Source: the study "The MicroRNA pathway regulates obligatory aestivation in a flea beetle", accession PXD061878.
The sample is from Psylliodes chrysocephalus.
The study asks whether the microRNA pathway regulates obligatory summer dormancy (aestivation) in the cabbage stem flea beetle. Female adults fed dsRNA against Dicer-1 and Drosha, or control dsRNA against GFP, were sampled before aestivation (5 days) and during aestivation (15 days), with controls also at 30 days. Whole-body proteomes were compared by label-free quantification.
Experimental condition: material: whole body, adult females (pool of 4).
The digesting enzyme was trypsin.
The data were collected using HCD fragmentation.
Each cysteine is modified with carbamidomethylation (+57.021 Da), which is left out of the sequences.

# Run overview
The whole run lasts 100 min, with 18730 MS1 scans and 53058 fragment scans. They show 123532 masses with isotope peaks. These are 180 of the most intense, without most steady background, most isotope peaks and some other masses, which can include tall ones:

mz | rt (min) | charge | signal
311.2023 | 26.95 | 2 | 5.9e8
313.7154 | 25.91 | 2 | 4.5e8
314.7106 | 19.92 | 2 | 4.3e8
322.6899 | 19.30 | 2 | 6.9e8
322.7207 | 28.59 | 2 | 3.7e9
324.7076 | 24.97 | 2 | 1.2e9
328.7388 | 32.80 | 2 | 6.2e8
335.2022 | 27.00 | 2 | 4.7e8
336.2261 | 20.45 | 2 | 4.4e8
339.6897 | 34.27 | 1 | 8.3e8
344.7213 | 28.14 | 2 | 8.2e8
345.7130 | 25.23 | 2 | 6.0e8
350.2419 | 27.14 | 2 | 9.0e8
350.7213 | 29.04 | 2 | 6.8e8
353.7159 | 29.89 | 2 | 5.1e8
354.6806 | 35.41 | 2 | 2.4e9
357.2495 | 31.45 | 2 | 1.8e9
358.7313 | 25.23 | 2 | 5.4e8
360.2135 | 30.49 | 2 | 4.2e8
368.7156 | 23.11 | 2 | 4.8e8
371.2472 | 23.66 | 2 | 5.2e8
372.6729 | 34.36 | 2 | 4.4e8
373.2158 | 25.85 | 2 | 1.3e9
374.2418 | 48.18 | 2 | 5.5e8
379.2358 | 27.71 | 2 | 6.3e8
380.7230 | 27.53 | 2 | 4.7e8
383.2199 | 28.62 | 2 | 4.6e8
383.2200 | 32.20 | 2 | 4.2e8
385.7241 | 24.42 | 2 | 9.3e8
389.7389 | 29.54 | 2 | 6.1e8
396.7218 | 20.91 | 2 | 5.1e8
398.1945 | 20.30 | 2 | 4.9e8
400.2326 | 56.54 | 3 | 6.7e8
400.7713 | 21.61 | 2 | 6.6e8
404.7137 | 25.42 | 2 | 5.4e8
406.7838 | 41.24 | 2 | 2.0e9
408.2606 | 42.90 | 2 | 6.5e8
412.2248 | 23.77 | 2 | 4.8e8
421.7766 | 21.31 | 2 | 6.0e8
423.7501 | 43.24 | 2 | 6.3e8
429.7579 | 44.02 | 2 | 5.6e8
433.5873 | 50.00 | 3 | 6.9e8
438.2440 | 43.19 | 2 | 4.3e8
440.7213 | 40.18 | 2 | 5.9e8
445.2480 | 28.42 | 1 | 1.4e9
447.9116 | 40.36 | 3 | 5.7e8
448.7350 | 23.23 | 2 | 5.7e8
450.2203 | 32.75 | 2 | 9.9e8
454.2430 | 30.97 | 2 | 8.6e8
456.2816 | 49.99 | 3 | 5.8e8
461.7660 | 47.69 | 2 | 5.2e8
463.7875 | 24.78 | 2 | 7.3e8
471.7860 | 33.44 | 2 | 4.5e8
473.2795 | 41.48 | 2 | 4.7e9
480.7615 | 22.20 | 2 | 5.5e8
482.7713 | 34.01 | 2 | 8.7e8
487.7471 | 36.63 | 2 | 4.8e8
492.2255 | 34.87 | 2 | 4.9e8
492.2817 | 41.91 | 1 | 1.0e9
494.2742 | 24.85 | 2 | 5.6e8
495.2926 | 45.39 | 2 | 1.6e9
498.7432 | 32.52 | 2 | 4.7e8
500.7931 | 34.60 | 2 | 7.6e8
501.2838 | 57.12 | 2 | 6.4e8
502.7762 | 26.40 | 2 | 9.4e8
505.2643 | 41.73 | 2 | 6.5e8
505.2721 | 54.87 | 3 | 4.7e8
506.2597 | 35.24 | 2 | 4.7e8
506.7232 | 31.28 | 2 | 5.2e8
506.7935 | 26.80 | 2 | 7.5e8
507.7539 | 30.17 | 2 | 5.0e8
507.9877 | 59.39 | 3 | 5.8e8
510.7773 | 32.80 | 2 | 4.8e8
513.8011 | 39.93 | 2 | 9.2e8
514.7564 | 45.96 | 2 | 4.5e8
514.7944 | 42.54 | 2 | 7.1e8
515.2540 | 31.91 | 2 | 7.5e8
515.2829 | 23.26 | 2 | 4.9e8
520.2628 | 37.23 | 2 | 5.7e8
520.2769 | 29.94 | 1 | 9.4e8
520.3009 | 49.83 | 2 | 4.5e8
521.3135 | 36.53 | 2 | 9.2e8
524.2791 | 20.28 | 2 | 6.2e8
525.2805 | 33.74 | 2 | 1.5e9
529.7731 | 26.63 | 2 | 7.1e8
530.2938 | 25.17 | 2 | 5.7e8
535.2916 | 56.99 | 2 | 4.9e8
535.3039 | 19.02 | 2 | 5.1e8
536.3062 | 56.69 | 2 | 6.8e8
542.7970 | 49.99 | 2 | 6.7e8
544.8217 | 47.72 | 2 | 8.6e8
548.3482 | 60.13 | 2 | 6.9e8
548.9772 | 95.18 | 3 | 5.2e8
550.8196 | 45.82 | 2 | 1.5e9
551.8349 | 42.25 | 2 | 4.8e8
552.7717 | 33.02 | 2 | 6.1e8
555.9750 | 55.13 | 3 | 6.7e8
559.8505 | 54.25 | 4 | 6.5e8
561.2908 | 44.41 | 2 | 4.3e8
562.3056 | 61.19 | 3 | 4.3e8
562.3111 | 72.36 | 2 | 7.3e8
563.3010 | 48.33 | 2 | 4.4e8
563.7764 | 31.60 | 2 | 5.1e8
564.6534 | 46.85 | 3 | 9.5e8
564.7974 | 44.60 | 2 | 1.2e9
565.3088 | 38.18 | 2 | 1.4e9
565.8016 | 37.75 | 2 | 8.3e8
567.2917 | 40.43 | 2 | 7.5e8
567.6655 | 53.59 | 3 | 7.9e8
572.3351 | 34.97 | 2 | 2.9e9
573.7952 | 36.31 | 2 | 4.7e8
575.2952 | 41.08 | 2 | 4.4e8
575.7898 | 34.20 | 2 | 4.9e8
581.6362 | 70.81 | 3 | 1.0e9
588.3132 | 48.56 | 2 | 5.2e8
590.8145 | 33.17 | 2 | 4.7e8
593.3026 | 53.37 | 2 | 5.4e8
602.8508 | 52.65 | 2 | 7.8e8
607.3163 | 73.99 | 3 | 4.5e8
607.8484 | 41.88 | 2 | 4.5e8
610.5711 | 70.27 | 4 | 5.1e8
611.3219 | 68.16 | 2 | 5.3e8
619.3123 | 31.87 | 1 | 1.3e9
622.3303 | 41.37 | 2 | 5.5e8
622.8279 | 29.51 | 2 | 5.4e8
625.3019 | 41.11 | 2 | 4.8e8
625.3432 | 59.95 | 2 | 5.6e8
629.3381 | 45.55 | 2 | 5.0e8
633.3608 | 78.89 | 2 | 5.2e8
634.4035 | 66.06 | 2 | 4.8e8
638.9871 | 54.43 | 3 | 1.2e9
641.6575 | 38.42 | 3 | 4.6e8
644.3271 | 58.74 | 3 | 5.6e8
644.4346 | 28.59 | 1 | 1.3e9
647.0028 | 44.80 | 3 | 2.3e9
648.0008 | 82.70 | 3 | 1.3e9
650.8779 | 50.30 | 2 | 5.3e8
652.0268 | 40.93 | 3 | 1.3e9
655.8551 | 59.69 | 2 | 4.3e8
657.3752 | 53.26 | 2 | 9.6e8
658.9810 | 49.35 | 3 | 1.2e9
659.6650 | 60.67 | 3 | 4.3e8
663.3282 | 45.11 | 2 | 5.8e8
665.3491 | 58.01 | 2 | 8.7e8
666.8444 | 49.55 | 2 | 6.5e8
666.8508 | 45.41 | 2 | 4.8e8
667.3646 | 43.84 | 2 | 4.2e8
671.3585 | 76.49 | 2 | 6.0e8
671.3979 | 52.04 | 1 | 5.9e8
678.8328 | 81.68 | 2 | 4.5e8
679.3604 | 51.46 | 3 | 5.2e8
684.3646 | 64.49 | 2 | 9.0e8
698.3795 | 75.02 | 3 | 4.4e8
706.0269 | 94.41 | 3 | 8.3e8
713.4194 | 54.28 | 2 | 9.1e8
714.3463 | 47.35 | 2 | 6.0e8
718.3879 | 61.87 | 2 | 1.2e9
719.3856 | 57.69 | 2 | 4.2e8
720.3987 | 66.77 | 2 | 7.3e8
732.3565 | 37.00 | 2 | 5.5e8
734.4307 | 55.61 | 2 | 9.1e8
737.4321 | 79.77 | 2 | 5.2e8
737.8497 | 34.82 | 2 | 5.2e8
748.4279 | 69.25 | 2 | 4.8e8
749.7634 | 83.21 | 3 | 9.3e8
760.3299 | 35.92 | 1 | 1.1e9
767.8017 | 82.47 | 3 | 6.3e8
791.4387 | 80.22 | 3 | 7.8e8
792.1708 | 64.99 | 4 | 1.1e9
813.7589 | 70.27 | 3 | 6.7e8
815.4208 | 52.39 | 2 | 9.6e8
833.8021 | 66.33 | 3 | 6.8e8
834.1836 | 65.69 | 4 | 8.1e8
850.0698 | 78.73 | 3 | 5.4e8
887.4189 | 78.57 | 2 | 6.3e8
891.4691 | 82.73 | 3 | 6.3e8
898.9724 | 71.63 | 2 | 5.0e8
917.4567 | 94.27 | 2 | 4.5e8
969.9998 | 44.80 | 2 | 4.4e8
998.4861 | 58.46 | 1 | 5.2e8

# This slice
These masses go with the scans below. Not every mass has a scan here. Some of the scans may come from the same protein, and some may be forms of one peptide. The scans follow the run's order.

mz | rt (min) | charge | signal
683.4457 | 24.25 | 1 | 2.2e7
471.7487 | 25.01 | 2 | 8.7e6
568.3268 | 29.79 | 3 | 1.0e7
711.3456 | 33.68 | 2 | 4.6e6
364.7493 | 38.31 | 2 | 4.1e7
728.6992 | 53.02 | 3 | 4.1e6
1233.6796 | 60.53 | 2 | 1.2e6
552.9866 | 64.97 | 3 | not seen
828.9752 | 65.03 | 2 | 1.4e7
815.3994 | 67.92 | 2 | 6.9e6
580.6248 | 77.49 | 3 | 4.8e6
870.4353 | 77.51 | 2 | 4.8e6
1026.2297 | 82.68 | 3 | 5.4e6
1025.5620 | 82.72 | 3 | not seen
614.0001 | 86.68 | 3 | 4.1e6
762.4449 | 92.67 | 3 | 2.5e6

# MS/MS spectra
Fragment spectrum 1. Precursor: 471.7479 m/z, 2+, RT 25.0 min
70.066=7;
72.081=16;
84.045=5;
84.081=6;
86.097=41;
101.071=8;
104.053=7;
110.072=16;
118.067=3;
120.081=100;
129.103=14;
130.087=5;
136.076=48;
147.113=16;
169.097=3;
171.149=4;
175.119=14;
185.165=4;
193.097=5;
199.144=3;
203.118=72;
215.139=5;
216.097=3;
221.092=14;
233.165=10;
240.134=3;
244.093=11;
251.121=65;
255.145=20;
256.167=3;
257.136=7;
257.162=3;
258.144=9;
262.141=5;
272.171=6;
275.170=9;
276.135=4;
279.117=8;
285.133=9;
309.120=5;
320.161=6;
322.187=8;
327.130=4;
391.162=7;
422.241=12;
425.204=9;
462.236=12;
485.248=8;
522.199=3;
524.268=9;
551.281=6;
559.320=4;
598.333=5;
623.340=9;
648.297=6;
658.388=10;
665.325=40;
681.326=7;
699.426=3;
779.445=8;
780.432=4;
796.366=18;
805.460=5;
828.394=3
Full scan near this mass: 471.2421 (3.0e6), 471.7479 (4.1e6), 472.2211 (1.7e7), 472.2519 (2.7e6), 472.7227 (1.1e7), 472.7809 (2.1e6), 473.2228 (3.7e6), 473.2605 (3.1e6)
Suggested sequence: YGVVVYDK, very likely
From: mannose-1-phosphate guanylyltransferase (PSYICH_LOCUS4686, A0A9P0CJG0)
Interpreted peaks:
m/z 147.11: y1
m/z 262.14: y2
m/z 425.20: y3
m/z 524.27: y4
m/z 623.34: y5
m/z 221.09: b2
m/z 320.16: b3
m/z 129.10: y1-H2O
m/z 130.09: y1-NH3
m/z 193.10: a2
m/z 72.08: imm(V)
m/z 84.08: imm(K-NH3)
m/z 136.08: imm(Y)
Probable co-eluting peptide: FMNEFQK (2+), giving y2 275.17, b2 279.12, y3 422.24, b4 522.20, y4 551.28, y5 665.33, y6 796.37

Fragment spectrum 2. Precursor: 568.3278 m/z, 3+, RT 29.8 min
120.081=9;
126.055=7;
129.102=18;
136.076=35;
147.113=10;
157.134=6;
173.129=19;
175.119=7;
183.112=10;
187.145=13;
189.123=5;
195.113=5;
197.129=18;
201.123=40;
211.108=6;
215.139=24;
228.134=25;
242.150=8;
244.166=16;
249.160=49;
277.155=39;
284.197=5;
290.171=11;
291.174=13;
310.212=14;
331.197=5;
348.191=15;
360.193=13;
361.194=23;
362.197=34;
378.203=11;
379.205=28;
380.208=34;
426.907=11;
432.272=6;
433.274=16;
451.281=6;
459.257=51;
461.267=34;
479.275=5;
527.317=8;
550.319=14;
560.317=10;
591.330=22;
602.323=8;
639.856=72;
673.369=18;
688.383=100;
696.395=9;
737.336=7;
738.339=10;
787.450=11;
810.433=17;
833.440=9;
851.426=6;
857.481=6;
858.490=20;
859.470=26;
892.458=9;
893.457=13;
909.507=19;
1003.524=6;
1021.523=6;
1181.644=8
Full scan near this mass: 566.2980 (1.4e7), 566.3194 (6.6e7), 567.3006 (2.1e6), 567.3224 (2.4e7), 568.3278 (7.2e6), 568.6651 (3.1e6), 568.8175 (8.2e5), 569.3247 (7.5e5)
Suggested sequence: LTIPPPSNVEKPVSPK, near certain
From: 39S ribosomal protein L12, mitochondrial (PSYICH_LOCUS10744, A0A9P0GI14)
Interpreted peaks:
m/z 147.11: y1
m/z 244.17: y2
m/z 331.20: y3
m/z 527.32: y5
m/z 1181.64: y11
m/z 591.33: y11++
m/z 639.86: y12++
m/z 688.38: y13++
m/z 459.26: y13+++
m/z 215.14: b2
m/z 129.10: y1-H2O
m/z 197.13: b2-H2O
m/z 310.21: b3-H2O
m/z 187.15: a2

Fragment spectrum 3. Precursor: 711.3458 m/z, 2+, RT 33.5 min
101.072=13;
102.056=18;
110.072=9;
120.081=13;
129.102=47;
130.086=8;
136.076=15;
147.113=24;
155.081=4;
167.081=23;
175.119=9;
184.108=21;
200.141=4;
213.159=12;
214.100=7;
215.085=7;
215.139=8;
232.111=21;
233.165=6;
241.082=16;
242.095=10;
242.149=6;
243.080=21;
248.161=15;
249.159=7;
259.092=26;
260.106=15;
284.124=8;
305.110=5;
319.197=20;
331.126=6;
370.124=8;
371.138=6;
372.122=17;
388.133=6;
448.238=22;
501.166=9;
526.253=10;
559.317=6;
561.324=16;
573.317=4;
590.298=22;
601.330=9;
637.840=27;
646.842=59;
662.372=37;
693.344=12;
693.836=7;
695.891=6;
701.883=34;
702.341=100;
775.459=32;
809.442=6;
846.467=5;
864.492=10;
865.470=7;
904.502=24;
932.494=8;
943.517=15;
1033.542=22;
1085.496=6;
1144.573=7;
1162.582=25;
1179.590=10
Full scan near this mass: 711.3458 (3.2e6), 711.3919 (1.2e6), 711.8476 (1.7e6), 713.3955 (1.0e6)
Suggested sequence: QMEEELTIEATK, near certain
From: mannose-1-phosphate guanylyltransferase (PSYICH_LOCUS4686, A0A9P0CJG0)
Interpreted peaks:
m/z 147.11: y1
m/z 248.16: y2
m/z 319.20: y3
m/z 448.24: y4
m/z 561.32: y5
m/z 662.37: y6
m/z 775.46: y7
m/z 904.50: y8
m/z 1033.54: y9
m/z 1162.58: y10
m/z 260.11: b2
m/z 129.10: y1-H2O
m/z 130.09: y1-NH3
m/z 1144.57: y10-H2O
m/z 242.10: b2-H2O
m/z 243.08: b2-NH3
m/z 371.14: b3-H2O
m/z 372.12: b3-NH3
m/z 501.17: b4-NH3
m/z 101.07: a1
m/z 232.11: a2
m/z 702.34: prec-H2O++
m/z 215.14: internal-LT
m/z 241.08: internal-EE-H2O
m/z 259.09: internal-EE
m/z 370.12: internal-EEE-H2O
m/z 388.13: internal-EEE
m/z 102.06: imm(E)

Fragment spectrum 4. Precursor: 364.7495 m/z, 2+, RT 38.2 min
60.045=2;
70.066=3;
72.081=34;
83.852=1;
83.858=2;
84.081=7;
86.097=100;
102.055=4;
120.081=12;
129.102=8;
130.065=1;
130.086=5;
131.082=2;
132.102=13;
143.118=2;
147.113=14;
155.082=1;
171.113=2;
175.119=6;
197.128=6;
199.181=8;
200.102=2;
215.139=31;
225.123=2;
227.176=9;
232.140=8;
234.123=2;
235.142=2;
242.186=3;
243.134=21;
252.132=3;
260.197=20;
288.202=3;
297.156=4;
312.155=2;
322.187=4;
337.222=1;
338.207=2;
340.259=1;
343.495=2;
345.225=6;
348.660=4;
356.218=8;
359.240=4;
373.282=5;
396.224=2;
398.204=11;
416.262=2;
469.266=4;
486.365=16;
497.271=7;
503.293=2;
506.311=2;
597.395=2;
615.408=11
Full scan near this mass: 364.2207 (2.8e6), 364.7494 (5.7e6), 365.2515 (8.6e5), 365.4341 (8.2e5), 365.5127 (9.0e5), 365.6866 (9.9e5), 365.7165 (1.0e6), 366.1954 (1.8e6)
Suggested sequence: unknown

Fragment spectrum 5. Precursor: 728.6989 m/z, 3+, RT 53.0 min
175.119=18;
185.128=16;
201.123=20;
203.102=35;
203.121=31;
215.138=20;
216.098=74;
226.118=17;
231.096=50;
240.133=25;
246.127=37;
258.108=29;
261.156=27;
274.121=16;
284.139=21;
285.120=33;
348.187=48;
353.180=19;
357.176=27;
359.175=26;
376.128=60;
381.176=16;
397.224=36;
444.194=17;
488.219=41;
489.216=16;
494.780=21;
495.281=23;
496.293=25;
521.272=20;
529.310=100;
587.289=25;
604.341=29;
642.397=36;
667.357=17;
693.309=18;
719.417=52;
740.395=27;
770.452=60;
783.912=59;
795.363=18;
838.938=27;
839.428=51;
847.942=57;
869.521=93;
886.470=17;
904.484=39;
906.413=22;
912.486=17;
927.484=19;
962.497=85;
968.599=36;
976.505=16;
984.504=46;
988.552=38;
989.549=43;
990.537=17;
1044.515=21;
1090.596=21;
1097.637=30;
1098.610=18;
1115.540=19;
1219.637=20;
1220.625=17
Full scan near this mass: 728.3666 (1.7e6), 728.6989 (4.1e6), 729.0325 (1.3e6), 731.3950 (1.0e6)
Suggested sequence: TNCIQSFIEKPQEFISNK picked at isotope +1, near certain
From: mannose-1-phosphate guanylyltransferase (PSYICH_LOCUS4686, A0A9P0CJG0)
Interpreted peaks:
m/z 261.16: y2
m/z 348.19: y3
m/z 962.50: y8
m/z 1090.60: y9
m/z 1219.64: y10
m/z 740.40: y12++
m/z 783.91: y13++
m/z 847.94: y14++
m/z 904.48: y15++
m/z 984.50: y16++
m/z 216.10: b2
m/z 376.13: b3
m/z 489.22: b4
m/z 838.94: y14-H2O++
m/z 839.43: y14-NH3++

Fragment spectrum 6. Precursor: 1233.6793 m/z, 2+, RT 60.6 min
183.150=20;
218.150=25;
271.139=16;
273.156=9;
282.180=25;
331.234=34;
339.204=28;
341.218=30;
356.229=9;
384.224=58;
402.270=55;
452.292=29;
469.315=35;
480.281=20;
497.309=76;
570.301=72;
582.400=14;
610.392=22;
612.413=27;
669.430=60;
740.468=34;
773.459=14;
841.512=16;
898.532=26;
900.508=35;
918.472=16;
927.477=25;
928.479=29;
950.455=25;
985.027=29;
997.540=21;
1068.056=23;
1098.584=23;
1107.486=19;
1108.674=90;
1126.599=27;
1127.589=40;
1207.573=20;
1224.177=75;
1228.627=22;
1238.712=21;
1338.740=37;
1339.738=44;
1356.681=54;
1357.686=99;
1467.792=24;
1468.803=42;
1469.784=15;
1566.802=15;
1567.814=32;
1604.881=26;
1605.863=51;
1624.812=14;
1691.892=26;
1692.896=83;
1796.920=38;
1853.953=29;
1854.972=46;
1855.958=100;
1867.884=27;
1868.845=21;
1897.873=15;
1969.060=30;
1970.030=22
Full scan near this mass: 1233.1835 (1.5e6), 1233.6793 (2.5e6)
Suggested sequence: LGVNIIYSHETEPLGTAGPIALAK picked at isotope +2, near certain
From: mannose-1-phosphate guanylyltransferase (PSYICH_LOCUS4686, A0A9P0CJG0)
Interpreted peaks:
m/z 218.15: y2
m/z 331.23: y3
m/z 402.27: y4
m/z 612.41: y6
m/z 669.43: y7
m/z 740.47: y8
m/z 841.51: y9
m/z 898.53: y10
m/z 1108.67: y12
m/z 1467.79: y15
m/z 1604.88: y16
m/z 1691.89: y17
m/z 1854.97: y18
m/z 384.22: b4
m/z 497.31: b5
m/z 610.39: b6
m/z 773.46: b7
m/z 997.54: b9
m/z 1126.60: b10
m/z 1356.68: b12
m/z 1566.80: b14
m/z 480.28: b5-NH3
m/z 918.47: b18-NH3++
m/z 356.23: a4
m/z 469.32: a5
m/z 582.40: a6
m/z 1224.18: prec-NH3++
m/z 271.14: internal-GVN
m/z 282.18: internal-PIA
m/z 339.20: internal-AGPI
m/z 341.22: internal-NII
m/z 1357.69: b12 13C
m/z 1468.80: y15 13C
m/z 1567.81: b14 13C
m/z 1692.90: y17 13C

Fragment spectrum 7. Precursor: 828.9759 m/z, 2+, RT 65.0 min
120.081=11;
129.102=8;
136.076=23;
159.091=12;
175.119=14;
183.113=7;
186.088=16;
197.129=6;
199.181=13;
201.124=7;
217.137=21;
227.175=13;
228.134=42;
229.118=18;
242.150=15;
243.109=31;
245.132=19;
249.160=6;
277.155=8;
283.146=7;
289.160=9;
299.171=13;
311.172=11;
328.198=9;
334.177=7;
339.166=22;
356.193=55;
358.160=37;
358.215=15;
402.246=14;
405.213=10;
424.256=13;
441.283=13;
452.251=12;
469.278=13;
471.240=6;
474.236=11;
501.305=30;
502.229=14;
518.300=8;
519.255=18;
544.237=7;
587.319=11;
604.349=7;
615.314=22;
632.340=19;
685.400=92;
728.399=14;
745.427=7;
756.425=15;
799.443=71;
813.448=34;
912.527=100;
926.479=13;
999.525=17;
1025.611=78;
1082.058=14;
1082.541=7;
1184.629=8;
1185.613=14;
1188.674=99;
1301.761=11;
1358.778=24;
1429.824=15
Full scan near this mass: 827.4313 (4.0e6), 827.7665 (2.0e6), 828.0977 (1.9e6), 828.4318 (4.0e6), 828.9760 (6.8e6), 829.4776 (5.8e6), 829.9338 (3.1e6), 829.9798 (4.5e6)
Suggested sequence: INAGLYILNPSVINR, near certain
From: mannose-1-phosphate guanylyltransferase (PSYICH_LOCUS4686, A0A9P0CJG0)
Interpreted peaks:
m/z 175.12: y1
m/z 289.16: y2
m/z 402.25: y3
m/z 685.40: y6
m/z 799.44: y7
m/z 912.53: y8
m/z 1025.61: y9
m/z 1188.67: y10
m/z 1301.76: y11
m/z 1358.78: y12
m/z 1429.82: y13
m/z 228.13: b2
m/z 299.17: b3
m/z 356.19: b4
m/z 469.28: b5
m/z 632.34: b6
m/z 745.43: b7
m/z 339.17: b4-NH3
m/z 452.25: b5-NH3
m/z 615.31: b6-NH3
m/z 728.40: b7-NH3
m/z 328.20: a4
m/z 441.28: a5
m/z 604.35: a6
m/z 186.09: internal-NA
m/z 199.18: internal-IL-CO
m/z 227.18: internal-IL
m/z 242.15: internal-AGL
m/z 243.11: internal-NAG
m/z 249.16: internal-LY-CO
m/z 277.16: internal-LY
m/z 334.18: internal-GLY
m/z 405.21: internal-AGLY
m/z 136.08: imm(Y)

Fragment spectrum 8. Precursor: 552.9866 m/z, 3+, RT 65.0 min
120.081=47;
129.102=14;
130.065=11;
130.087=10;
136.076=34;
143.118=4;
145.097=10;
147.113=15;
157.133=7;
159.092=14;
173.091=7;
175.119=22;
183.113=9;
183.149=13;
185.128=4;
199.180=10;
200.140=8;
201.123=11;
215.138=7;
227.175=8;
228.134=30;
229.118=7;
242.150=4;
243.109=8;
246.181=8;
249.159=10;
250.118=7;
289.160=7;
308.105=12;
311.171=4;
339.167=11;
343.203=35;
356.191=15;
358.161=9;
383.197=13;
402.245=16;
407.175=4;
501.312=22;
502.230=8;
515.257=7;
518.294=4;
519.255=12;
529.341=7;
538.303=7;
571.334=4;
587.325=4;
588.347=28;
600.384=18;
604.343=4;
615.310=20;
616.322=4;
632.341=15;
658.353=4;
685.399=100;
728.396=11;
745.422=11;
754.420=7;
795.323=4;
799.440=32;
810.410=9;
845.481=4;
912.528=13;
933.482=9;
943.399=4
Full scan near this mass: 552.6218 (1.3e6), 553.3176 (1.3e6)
The same neutral mass as scan 7, in a different charge state and at about the same time. Shared peaks include that scan's b6, b7, y1, y2, y3, y6, y7 and y8.
Suggested sequence: INAGLYILNPSVINR, near certain
From: mannose-1-phosphate guanylyltransferase (PSYICH_LOCUS4686, A0A9P0CJG0)
Interpreted peaks:
m/z 175.12: y1
m/z 289.16: y2
m/z 402.25: y3
m/z 501.31: y4
m/z 588.35: y5
m/z 685.40: y6
m/z 343.20: y6++
m/z 799.44: y7
m/z 912.53: y8
m/z 228.13: b2
m/z 356.19: b4
m/z 632.34: b6
m/z 745.42: b7
m/z 339.17: b4-NH3
m/z 615.31: b6-NH3
m/z 728.40: b7-NH3
m/z 200.14: a2
m/z 604.34: a6
m/z 199.18: internal-IL-CO
m/z 227.18: internal-IL
m/z 242.15: internal-AGL
m/z 243.11: internal-NAG
m/z 136.08: imm(Y)

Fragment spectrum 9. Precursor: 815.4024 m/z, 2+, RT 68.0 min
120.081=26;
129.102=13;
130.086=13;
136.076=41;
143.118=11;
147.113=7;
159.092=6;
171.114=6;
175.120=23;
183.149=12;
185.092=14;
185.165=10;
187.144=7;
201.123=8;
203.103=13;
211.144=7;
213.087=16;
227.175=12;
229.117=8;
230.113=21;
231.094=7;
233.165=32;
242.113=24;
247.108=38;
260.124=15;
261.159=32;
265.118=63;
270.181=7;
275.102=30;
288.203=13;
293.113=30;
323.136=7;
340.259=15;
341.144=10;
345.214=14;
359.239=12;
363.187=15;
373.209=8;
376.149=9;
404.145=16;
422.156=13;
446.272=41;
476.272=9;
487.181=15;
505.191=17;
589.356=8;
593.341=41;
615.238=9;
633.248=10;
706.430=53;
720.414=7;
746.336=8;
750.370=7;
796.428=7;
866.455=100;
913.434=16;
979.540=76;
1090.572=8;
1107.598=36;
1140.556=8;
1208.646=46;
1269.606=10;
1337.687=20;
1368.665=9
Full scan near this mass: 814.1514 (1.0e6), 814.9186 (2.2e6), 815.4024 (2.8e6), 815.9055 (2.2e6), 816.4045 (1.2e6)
Suggested sequence: EYETQLCLFSALR, near certain
From: Uncharacterized protein (PSYICH_LOCUS1627, A0A9P0CJW1)
Interpreted peaks:
m/z 175.12: y1
m/z 288.20: y2
m/z 359.24: y3
m/z 446.27: y4
m/z 593.34: y5
m/z 706.43: y6
m/z 866.46: y7
m/z 979.54: y8
m/z 1107.60: y9
m/z 1208.65: y10
m/z 1337.69: y11
m/z 293.11: b2
m/z 422.16: b3
m/z 1090.57: y9-NH3
m/z 275.10: b2-H2O
m/z 404.15: b3-H2O
m/z 505.19: b4-H2O
m/z 633.25: b5-H2O
m/z 746.34: b6-H2O
m/z 265.12: a2
m/z 230.11: internal-TQ
m/z 233.17: internal-LF-CO
m/z 261.16: internal-LF
m/z 120.08: imm(F)
m/z 136.08: imm(Y)

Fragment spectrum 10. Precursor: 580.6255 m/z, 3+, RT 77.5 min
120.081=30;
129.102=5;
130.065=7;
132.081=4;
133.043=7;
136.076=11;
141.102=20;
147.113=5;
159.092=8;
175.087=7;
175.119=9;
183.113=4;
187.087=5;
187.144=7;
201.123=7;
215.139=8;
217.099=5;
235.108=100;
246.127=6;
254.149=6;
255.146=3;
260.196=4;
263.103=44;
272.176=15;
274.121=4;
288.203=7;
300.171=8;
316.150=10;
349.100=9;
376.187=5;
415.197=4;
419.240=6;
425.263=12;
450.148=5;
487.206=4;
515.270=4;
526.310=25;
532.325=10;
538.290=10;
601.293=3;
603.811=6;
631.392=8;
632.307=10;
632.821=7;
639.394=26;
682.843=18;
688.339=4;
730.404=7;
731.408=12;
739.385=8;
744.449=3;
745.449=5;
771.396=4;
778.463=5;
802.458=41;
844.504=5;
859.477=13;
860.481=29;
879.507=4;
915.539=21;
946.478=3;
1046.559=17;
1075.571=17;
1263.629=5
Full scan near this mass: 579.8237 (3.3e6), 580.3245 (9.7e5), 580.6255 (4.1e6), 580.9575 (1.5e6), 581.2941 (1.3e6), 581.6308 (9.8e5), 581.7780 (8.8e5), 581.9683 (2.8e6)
Suggested sequence: DFLTGMCLYLTHLR, near certain
From: mannose-1-phosphate guanylyltransferase (PSYICH_LOCUS4686, A0A9P0CJG0)
Interpreted peaks:
m/z 175.12: y1
m/z 288.20: y2
m/z 425.26: y3
m/z 526.31: y4
m/z 639.39: y5
m/z 802.46: y6
m/z 915.54: y7
m/z 1075.57: y8
m/z 538.29: y8++
m/z 603.81: y9++
m/z 1263.63: y10
m/z 682.84: y11++
m/z 739.39: y12++
m/z 263.10: b2
m/z 376.19: b3
m/z 255.15: y4-NH3++
m/z 235.11: a2
m/z 187.14: internal-LT-CO
m/z 215.14: internal-LT
m/z 246.13: internal-CL-CO
m/z 274.12: internal-CL
m/z 349.10: internal-GMC
m/z 450.15: internal-TGMC
m/z 120.08: imm(F)
m/z 133.04: imm(C(cam))
m/z 136.08: imm(Y)

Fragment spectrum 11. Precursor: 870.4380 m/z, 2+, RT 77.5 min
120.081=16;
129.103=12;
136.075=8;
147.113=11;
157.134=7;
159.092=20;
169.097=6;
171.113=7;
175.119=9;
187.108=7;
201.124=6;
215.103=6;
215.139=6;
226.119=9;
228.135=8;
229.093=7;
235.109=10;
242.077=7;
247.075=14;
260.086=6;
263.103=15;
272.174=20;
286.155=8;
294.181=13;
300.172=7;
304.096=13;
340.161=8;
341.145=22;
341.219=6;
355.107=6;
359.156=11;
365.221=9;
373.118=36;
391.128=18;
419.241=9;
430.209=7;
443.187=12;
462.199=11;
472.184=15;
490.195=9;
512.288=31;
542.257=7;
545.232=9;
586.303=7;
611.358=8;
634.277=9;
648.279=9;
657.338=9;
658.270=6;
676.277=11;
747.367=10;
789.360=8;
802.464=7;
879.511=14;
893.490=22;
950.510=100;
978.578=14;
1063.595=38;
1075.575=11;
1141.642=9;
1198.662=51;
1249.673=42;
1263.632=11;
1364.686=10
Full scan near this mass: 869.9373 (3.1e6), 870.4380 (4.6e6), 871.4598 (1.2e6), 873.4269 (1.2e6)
Suggested sequence: MDGSVWIGPNAVFAFK picked at isotope +1, very likely
Interpreted peaks:
m/z 147.11: y1
m/z 294.18: y2
m/z 365.22: y3
m/z 512.29: y4
m/z 611.36: y5
m/z 893.49: y8
m/z 950.51: y9
m/z 1063.60: y10
m/z 1249.67: y11
m/z 247.08: b2
m/z 304.10: b3
m/z 391.13: b4
m/z 490.20: b5
m/z 676.28: b6
m/z 789.36: b7
m/z 129.10: y1-H2O
m/z 373.12: b4-H2O
m/z 472.18: b5-H2O
m/z 658.27: b6-H2O
m/z 462.20: a5
m/z 648.28: a6
m/z 169.10: internal-SV-H2O
m/z 171.11: internal-IG
m/z 187.11: internal-SV
m/z 242.08: internal-DGS-H2O
m/z 260.09: internal-DGS
m/z 272.17: internal-WI-CO
m/z 286.16: internal-VW
m/z 300.17: internal-WI
m/z 340.16: internal-GPNA
m/z 359.16: internal-DGSV
m/z 430.21: internal-GSVW
m/z 120.08: imm(F)
m/z 159.09: imm(W)

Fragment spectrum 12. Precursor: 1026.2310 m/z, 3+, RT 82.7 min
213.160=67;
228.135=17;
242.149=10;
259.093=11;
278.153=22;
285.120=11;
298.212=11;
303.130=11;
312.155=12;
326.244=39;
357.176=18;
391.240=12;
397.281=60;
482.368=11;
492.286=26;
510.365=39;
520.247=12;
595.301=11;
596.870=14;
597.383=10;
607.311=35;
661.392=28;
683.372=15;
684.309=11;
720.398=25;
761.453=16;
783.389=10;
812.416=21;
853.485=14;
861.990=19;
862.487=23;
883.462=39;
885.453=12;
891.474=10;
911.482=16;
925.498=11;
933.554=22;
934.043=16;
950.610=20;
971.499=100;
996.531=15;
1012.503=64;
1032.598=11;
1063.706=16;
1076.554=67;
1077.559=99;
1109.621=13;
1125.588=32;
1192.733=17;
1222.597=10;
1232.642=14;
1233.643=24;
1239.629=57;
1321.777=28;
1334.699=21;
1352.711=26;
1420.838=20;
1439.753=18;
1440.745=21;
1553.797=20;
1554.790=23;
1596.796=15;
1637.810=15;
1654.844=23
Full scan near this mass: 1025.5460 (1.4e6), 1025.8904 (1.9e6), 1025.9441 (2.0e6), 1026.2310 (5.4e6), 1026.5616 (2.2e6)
Suggested sequence: VLLAIKPSQIEEVTNSLNIEYLDTLMK picked at isotope +2, near certain
From: Actin-related protein 2/3 complex subunit 5 (PSYICH_LOCUS8418, A0A9P0CVN8)
Interpreted peaks:
m/z 278.15: y2
m/z 391.24: y3
m/z 492.29: y4
m/z 607.31: y5
m/z 720.40: y6
m/z 883.46: y7
m/z 1012.50: y8
m/z 1125.59: y9
m/z 1239.63: y10
m/z 1352.71: y11
m/z 1439.75: y12
m/z 1553.80: y13
m/z 1654.84: y14
m/z 213.16: b2
m/z 326.24: b3
m/z 397.28: b4
m/z 510.37: b5
m/z 950.61: b9
m/z 1063.71: b10
m/z 1192.73: b11
m/z 596.87: b11++
m/z 1321.78: b12
m/z 661.39: b12++
m/z 1420.84: b13
m/z 761.45: b14++
m/z 861.99: b16++
m/z 1222.60: y10-NH3
m/z 1334.70: y11-H2O
m/z 1637.81: y14-NH3
m/z 853.49: b16-NH3++
m/z 482.37: a5
m/z 228.14: internal-LN
m/z 242.15: internal-QI
m/z 259.09: internal-EE
m/z 285.12: internal-TNS-H2O
m/z 298.21: internal-LLA
m/z 303.13: internal-TNS
m/z 357.18: internal-NIE
m/z 862.49: b16++ 13C
m/z 1440.75: y12 13C
m/z 1554.79: y13 13C

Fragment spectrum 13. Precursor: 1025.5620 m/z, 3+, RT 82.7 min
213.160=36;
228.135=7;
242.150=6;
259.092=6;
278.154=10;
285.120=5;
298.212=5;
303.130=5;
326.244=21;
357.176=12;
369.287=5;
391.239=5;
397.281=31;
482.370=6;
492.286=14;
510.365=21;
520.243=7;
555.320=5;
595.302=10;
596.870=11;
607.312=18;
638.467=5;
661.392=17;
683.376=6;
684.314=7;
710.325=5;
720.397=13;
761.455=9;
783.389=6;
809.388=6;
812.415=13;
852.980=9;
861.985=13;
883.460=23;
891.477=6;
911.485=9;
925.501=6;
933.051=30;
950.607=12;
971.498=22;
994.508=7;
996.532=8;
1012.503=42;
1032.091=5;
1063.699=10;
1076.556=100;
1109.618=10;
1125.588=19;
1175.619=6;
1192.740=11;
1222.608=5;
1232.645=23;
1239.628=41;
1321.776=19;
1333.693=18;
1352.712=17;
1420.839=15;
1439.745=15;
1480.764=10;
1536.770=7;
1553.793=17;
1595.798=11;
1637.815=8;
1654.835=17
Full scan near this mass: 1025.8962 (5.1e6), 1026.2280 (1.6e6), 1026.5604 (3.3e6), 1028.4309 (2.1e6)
Suggested sequence: VLLAIKPSQIEEVTNSLNIEYLDTLMK, near certain
From: Actin-related protein 2/3 complex subunit 5 (PSYICH_LOCUS8418, A0A9P0CVN8)
Interpreted peaks:
m/z 278.15: y2
m/z 391.24: y3
m/z 492.29: y4
m/z 607.31: y5
m/z 720.40: y6
m/z 883.46: y7
m/z 1012.50: y8
m/z 1125.59: y9
m/z 1239.63: y10
m/z 1352.71: y11
m/z 1439.75: y12
m/z 1553.79: y13
m/z 1654.84: y14
m/z 213.16: b2
m/z 326.24: b3
m/z 397.28: b4
m/z 510.37: b5
m/z 950.61: b9
m/z 1192.74: b11
m/z 596.87: b11++
m/z 1321.78: b12
m/z 661.39: b12++
m/z 1420.84: b13
m/z 761.46: b14++
m/z 861.99: b16++
m/z 1032.09: b19++
m/z 1222.61: y10-NH3
m/z 1536.77: y13-NH3
m/z 1637.82: y14-NH3
m/z 852.98: b16-H2O++
m/z 369.29: a4
m/z 482.37: a5
m/z 228.14: internal-LN
m/z 242.15: internal-QI
m/z 259.09: internal-EE
m/z 285.12: internal-TNS-H2O
m/z 298.21: internal-LLA
m/z 303.13: internal-TNS
m/z 357.18: internal-NIE
m/z 520.24: internal-NIEY
Probable co-eluting peptide: VILQDFTGVPAVVDFAAMR (2+), giving y5 595.30, y6 710.33, y10 1076.56, y11 1175.62, y12 1232.65, y13 1333.69, y14 1480.76, y15 1595.80

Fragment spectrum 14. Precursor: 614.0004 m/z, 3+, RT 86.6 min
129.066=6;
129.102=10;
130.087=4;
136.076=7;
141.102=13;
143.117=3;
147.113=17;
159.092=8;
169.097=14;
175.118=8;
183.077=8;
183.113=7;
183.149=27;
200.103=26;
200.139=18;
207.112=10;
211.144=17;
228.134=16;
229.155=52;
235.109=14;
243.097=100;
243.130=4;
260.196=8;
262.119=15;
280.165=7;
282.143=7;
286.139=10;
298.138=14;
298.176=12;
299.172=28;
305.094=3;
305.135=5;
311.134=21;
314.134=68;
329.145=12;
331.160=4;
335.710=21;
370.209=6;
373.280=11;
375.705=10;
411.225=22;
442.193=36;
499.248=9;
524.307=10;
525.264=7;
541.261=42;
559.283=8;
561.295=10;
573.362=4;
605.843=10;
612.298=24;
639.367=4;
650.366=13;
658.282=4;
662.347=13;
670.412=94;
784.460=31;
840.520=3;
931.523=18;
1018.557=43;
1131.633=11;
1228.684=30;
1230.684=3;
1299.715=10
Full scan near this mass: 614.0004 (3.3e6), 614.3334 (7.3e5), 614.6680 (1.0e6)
Suggested sequence: [Acetyl]-AEAQVAPLSFNPAELIK, near certain
From: Uncharacterized protein (PSYICH_LOCUS1627, A0A9P0CJW1)
Interpreted peaks:
m/z 147.11: y1
m/z 260.20: y2
m/z 373.28: y3
m/z 573.36: y5
m/z 670.41: y6
m/z 335.71: y6++
m/z 784.46: y7
m/z 931.52: y8
m/z 1018.56: y9
m/z 1131.63: y10
m/z 1228.68: y11
m/z 650.37: y12++
m/z 243.10: b2
m/z 314.13: b3
m/z 442.19: b4
m/z 541.26: b5
m/z 612.30: b6
m/z 129.10: y1-H2O
m/z 130.09: y1-NH3
m/z 605.84: y11-H2O++
m/z 286.14: a3
m/z 141.10: internal-AP-CO
m/z 169.10: internal-AP
m/z 183.15: internal-PL-CO
m/z 200.10: internal-AQ
m/z 200.14: internal-QV-CO
m/z 207.11: internal-SF-CO
m/z 211.14: internal-PL
m/z 228.13: internal-QV
m/z 235.11: internal-SF
m/z 262.12: internal-FN
m/z 280.17: internal-PLS-H2O
m/z 298.14: internal-PAE
m/z 298.18: internal-PLS
m/z 299.17: internal-AQV
m/z 311.13: internal-EAQ-H2O
m/z 329.15: internal-EAQ
m/z 370.21: internal-AQVA
m/z 411.23: internal-PAEL
m/z 524.31: internal-PAELI
m/z 559.28: internal-PLSFN

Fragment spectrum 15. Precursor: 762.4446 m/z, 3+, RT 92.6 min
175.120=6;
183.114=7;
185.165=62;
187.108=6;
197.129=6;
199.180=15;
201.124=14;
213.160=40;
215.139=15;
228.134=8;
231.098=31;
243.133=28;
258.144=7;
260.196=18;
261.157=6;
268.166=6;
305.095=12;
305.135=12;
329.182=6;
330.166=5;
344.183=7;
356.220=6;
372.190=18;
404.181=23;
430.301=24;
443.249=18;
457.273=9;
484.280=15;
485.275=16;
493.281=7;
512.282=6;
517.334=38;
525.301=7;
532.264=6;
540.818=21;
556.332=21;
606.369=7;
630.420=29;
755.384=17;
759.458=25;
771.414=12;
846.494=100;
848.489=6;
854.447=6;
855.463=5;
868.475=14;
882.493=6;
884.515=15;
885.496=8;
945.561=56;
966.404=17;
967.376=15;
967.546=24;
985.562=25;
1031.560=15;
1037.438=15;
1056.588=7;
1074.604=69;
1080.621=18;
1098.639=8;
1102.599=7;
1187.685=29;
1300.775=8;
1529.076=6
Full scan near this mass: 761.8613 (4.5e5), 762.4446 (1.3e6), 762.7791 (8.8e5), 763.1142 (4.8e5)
Suggested sequence: LVTEISQLTLIEVSELSGLLK, near certain
From: 39S ribosomal protein L12, mitochondrial (PSYICH_LOCUS10744, A0A9P0GI14)
Interpreted peaks:
m/z 260.20: y2
m/z 430.30: y4
m/z 517.33: y5
m/z 630.42: y6
m/z 759.46: y7
m/z 846.49: y8
m/z 945.56: y9
m/z 1074.60: y10
m/z 1187.69: y11
m/z 1300.78: y12
m/z 213.16: b2
m/z 443.25: b4
m/z 556.33: b5
m/z 771.41: b7
m/z 884.52: b8
m/z 985.56: b9
m/z 1098.64: b10
m/z 1056.59: y10-H2O
m/z 967.55: b9-H2O
m/z 1080.62: b10-H2O
m/z 185.17: a2
m/z 183.11: internal-VT-H2O
m/z 187.11: internal-VS
m/z 197.13: internal-LT-H2O
m/z 201.12: internal-VT
m/z 215.14: internal-LT
m/z 231.10: internal-TE
m/z 243.13: internal-EI
m/z 258.14: internal-LSG
m/z 329.18: internal-ISQ
m/z 330.17: internal-VTE
m/z 344.18: internal-TEI
m/z 356.22: internal-LIE

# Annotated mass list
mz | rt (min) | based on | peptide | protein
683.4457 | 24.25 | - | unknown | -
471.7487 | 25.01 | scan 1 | YGVVVYDK | mannose-1-phosphate guanylyltransferase (A0A9P0CJG0)
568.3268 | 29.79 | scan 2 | LTIPPPSNVEKPVSPK | 39S ribosomal protein L12, mitochondrial (A0A9P0GI14)
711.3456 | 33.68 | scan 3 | QMEEELTIEATK | mannose-1-phosphate guanylyltransferase (A0A9P0CJG0)
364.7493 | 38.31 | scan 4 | unknown | -
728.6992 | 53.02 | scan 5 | TNCIQSFIEKPQEFISNK picked at isotope +1 | mannose-1-phosphate guanylyltransferase (A0A9P0CJG0)
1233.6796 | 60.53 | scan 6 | LGVNIIYSHETEPLGTAGPIALAK picked at isotope +2 | mannose-1-phosphate guanylyltransferase (A0A9P0CJG0)
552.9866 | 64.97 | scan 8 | INAGLYILNPSVINR | mannose-1-phosphate guanylyltransferase (A0A9P0CJG0)
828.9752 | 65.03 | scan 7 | INAGLYILNPSVINR | mannose-1-phosphate guanylyltransferase (A0A9P0CJG0)
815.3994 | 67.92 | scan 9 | EYETQLCLFSALR | Uncharacterized protein (A0A9P0CJW1)
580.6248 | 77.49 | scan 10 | DFLTGMCLYLTHLR | mannose-1-phosphate guanylyltransferase (A0A9P0CJG0)
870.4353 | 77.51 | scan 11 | MDGSVWIGPNAVFAFK picked at isotope +1 | -
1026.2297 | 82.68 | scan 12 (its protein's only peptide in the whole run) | VLLAIKPSQIEEVTNSLNIEYLDTLMK picked at isotope +2 | Actin-related protein 2/3 complex subunit 5 (A0A9P0CVN8) (rests on one peptide)
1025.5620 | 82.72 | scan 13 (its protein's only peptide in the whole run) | VLLAIKPSQIEEVTNSLNIEYLDTLMK | Actin-related protein 2/3 complex subunit 5 (A0A9P0CVN8) (rests on one peptide)
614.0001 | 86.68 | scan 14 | [Acetyl]-AEAQVAPLSFNPAELIK | Uncharacterized protein (A0A9P0CJW1)
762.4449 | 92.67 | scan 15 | LVTEISQLTLIEVSELSGLLK | 39S ribosomal protein L12, mitochondrial (A0A9P0GI14)

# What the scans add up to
- Scans 1, 3, 5, 6, 7, 8 and 10: 6 peptides of mannose-1-phosphate guanylyltransferase (PSYICH_LOCUS4686, A0A9P0CJG0). These scans cover residues 63-98, 148-188 and 227-240 of its 363 residues.
- Scans 2 and 15: 2 peptides of 39S ribosomal protein L12, mitochondrial (PSYICH_LOCUS10744, A0A9P0GI14). These scans cover residues 39-54 and 58-78 of its 182 residues.
- Scans 9 and 14: 2 peptides of Uncharacterized protein (PSYICH_LOCUS1627, A0A9P0CJW1). These scans cover residues 2-18 and 166-178 of its 436 residues.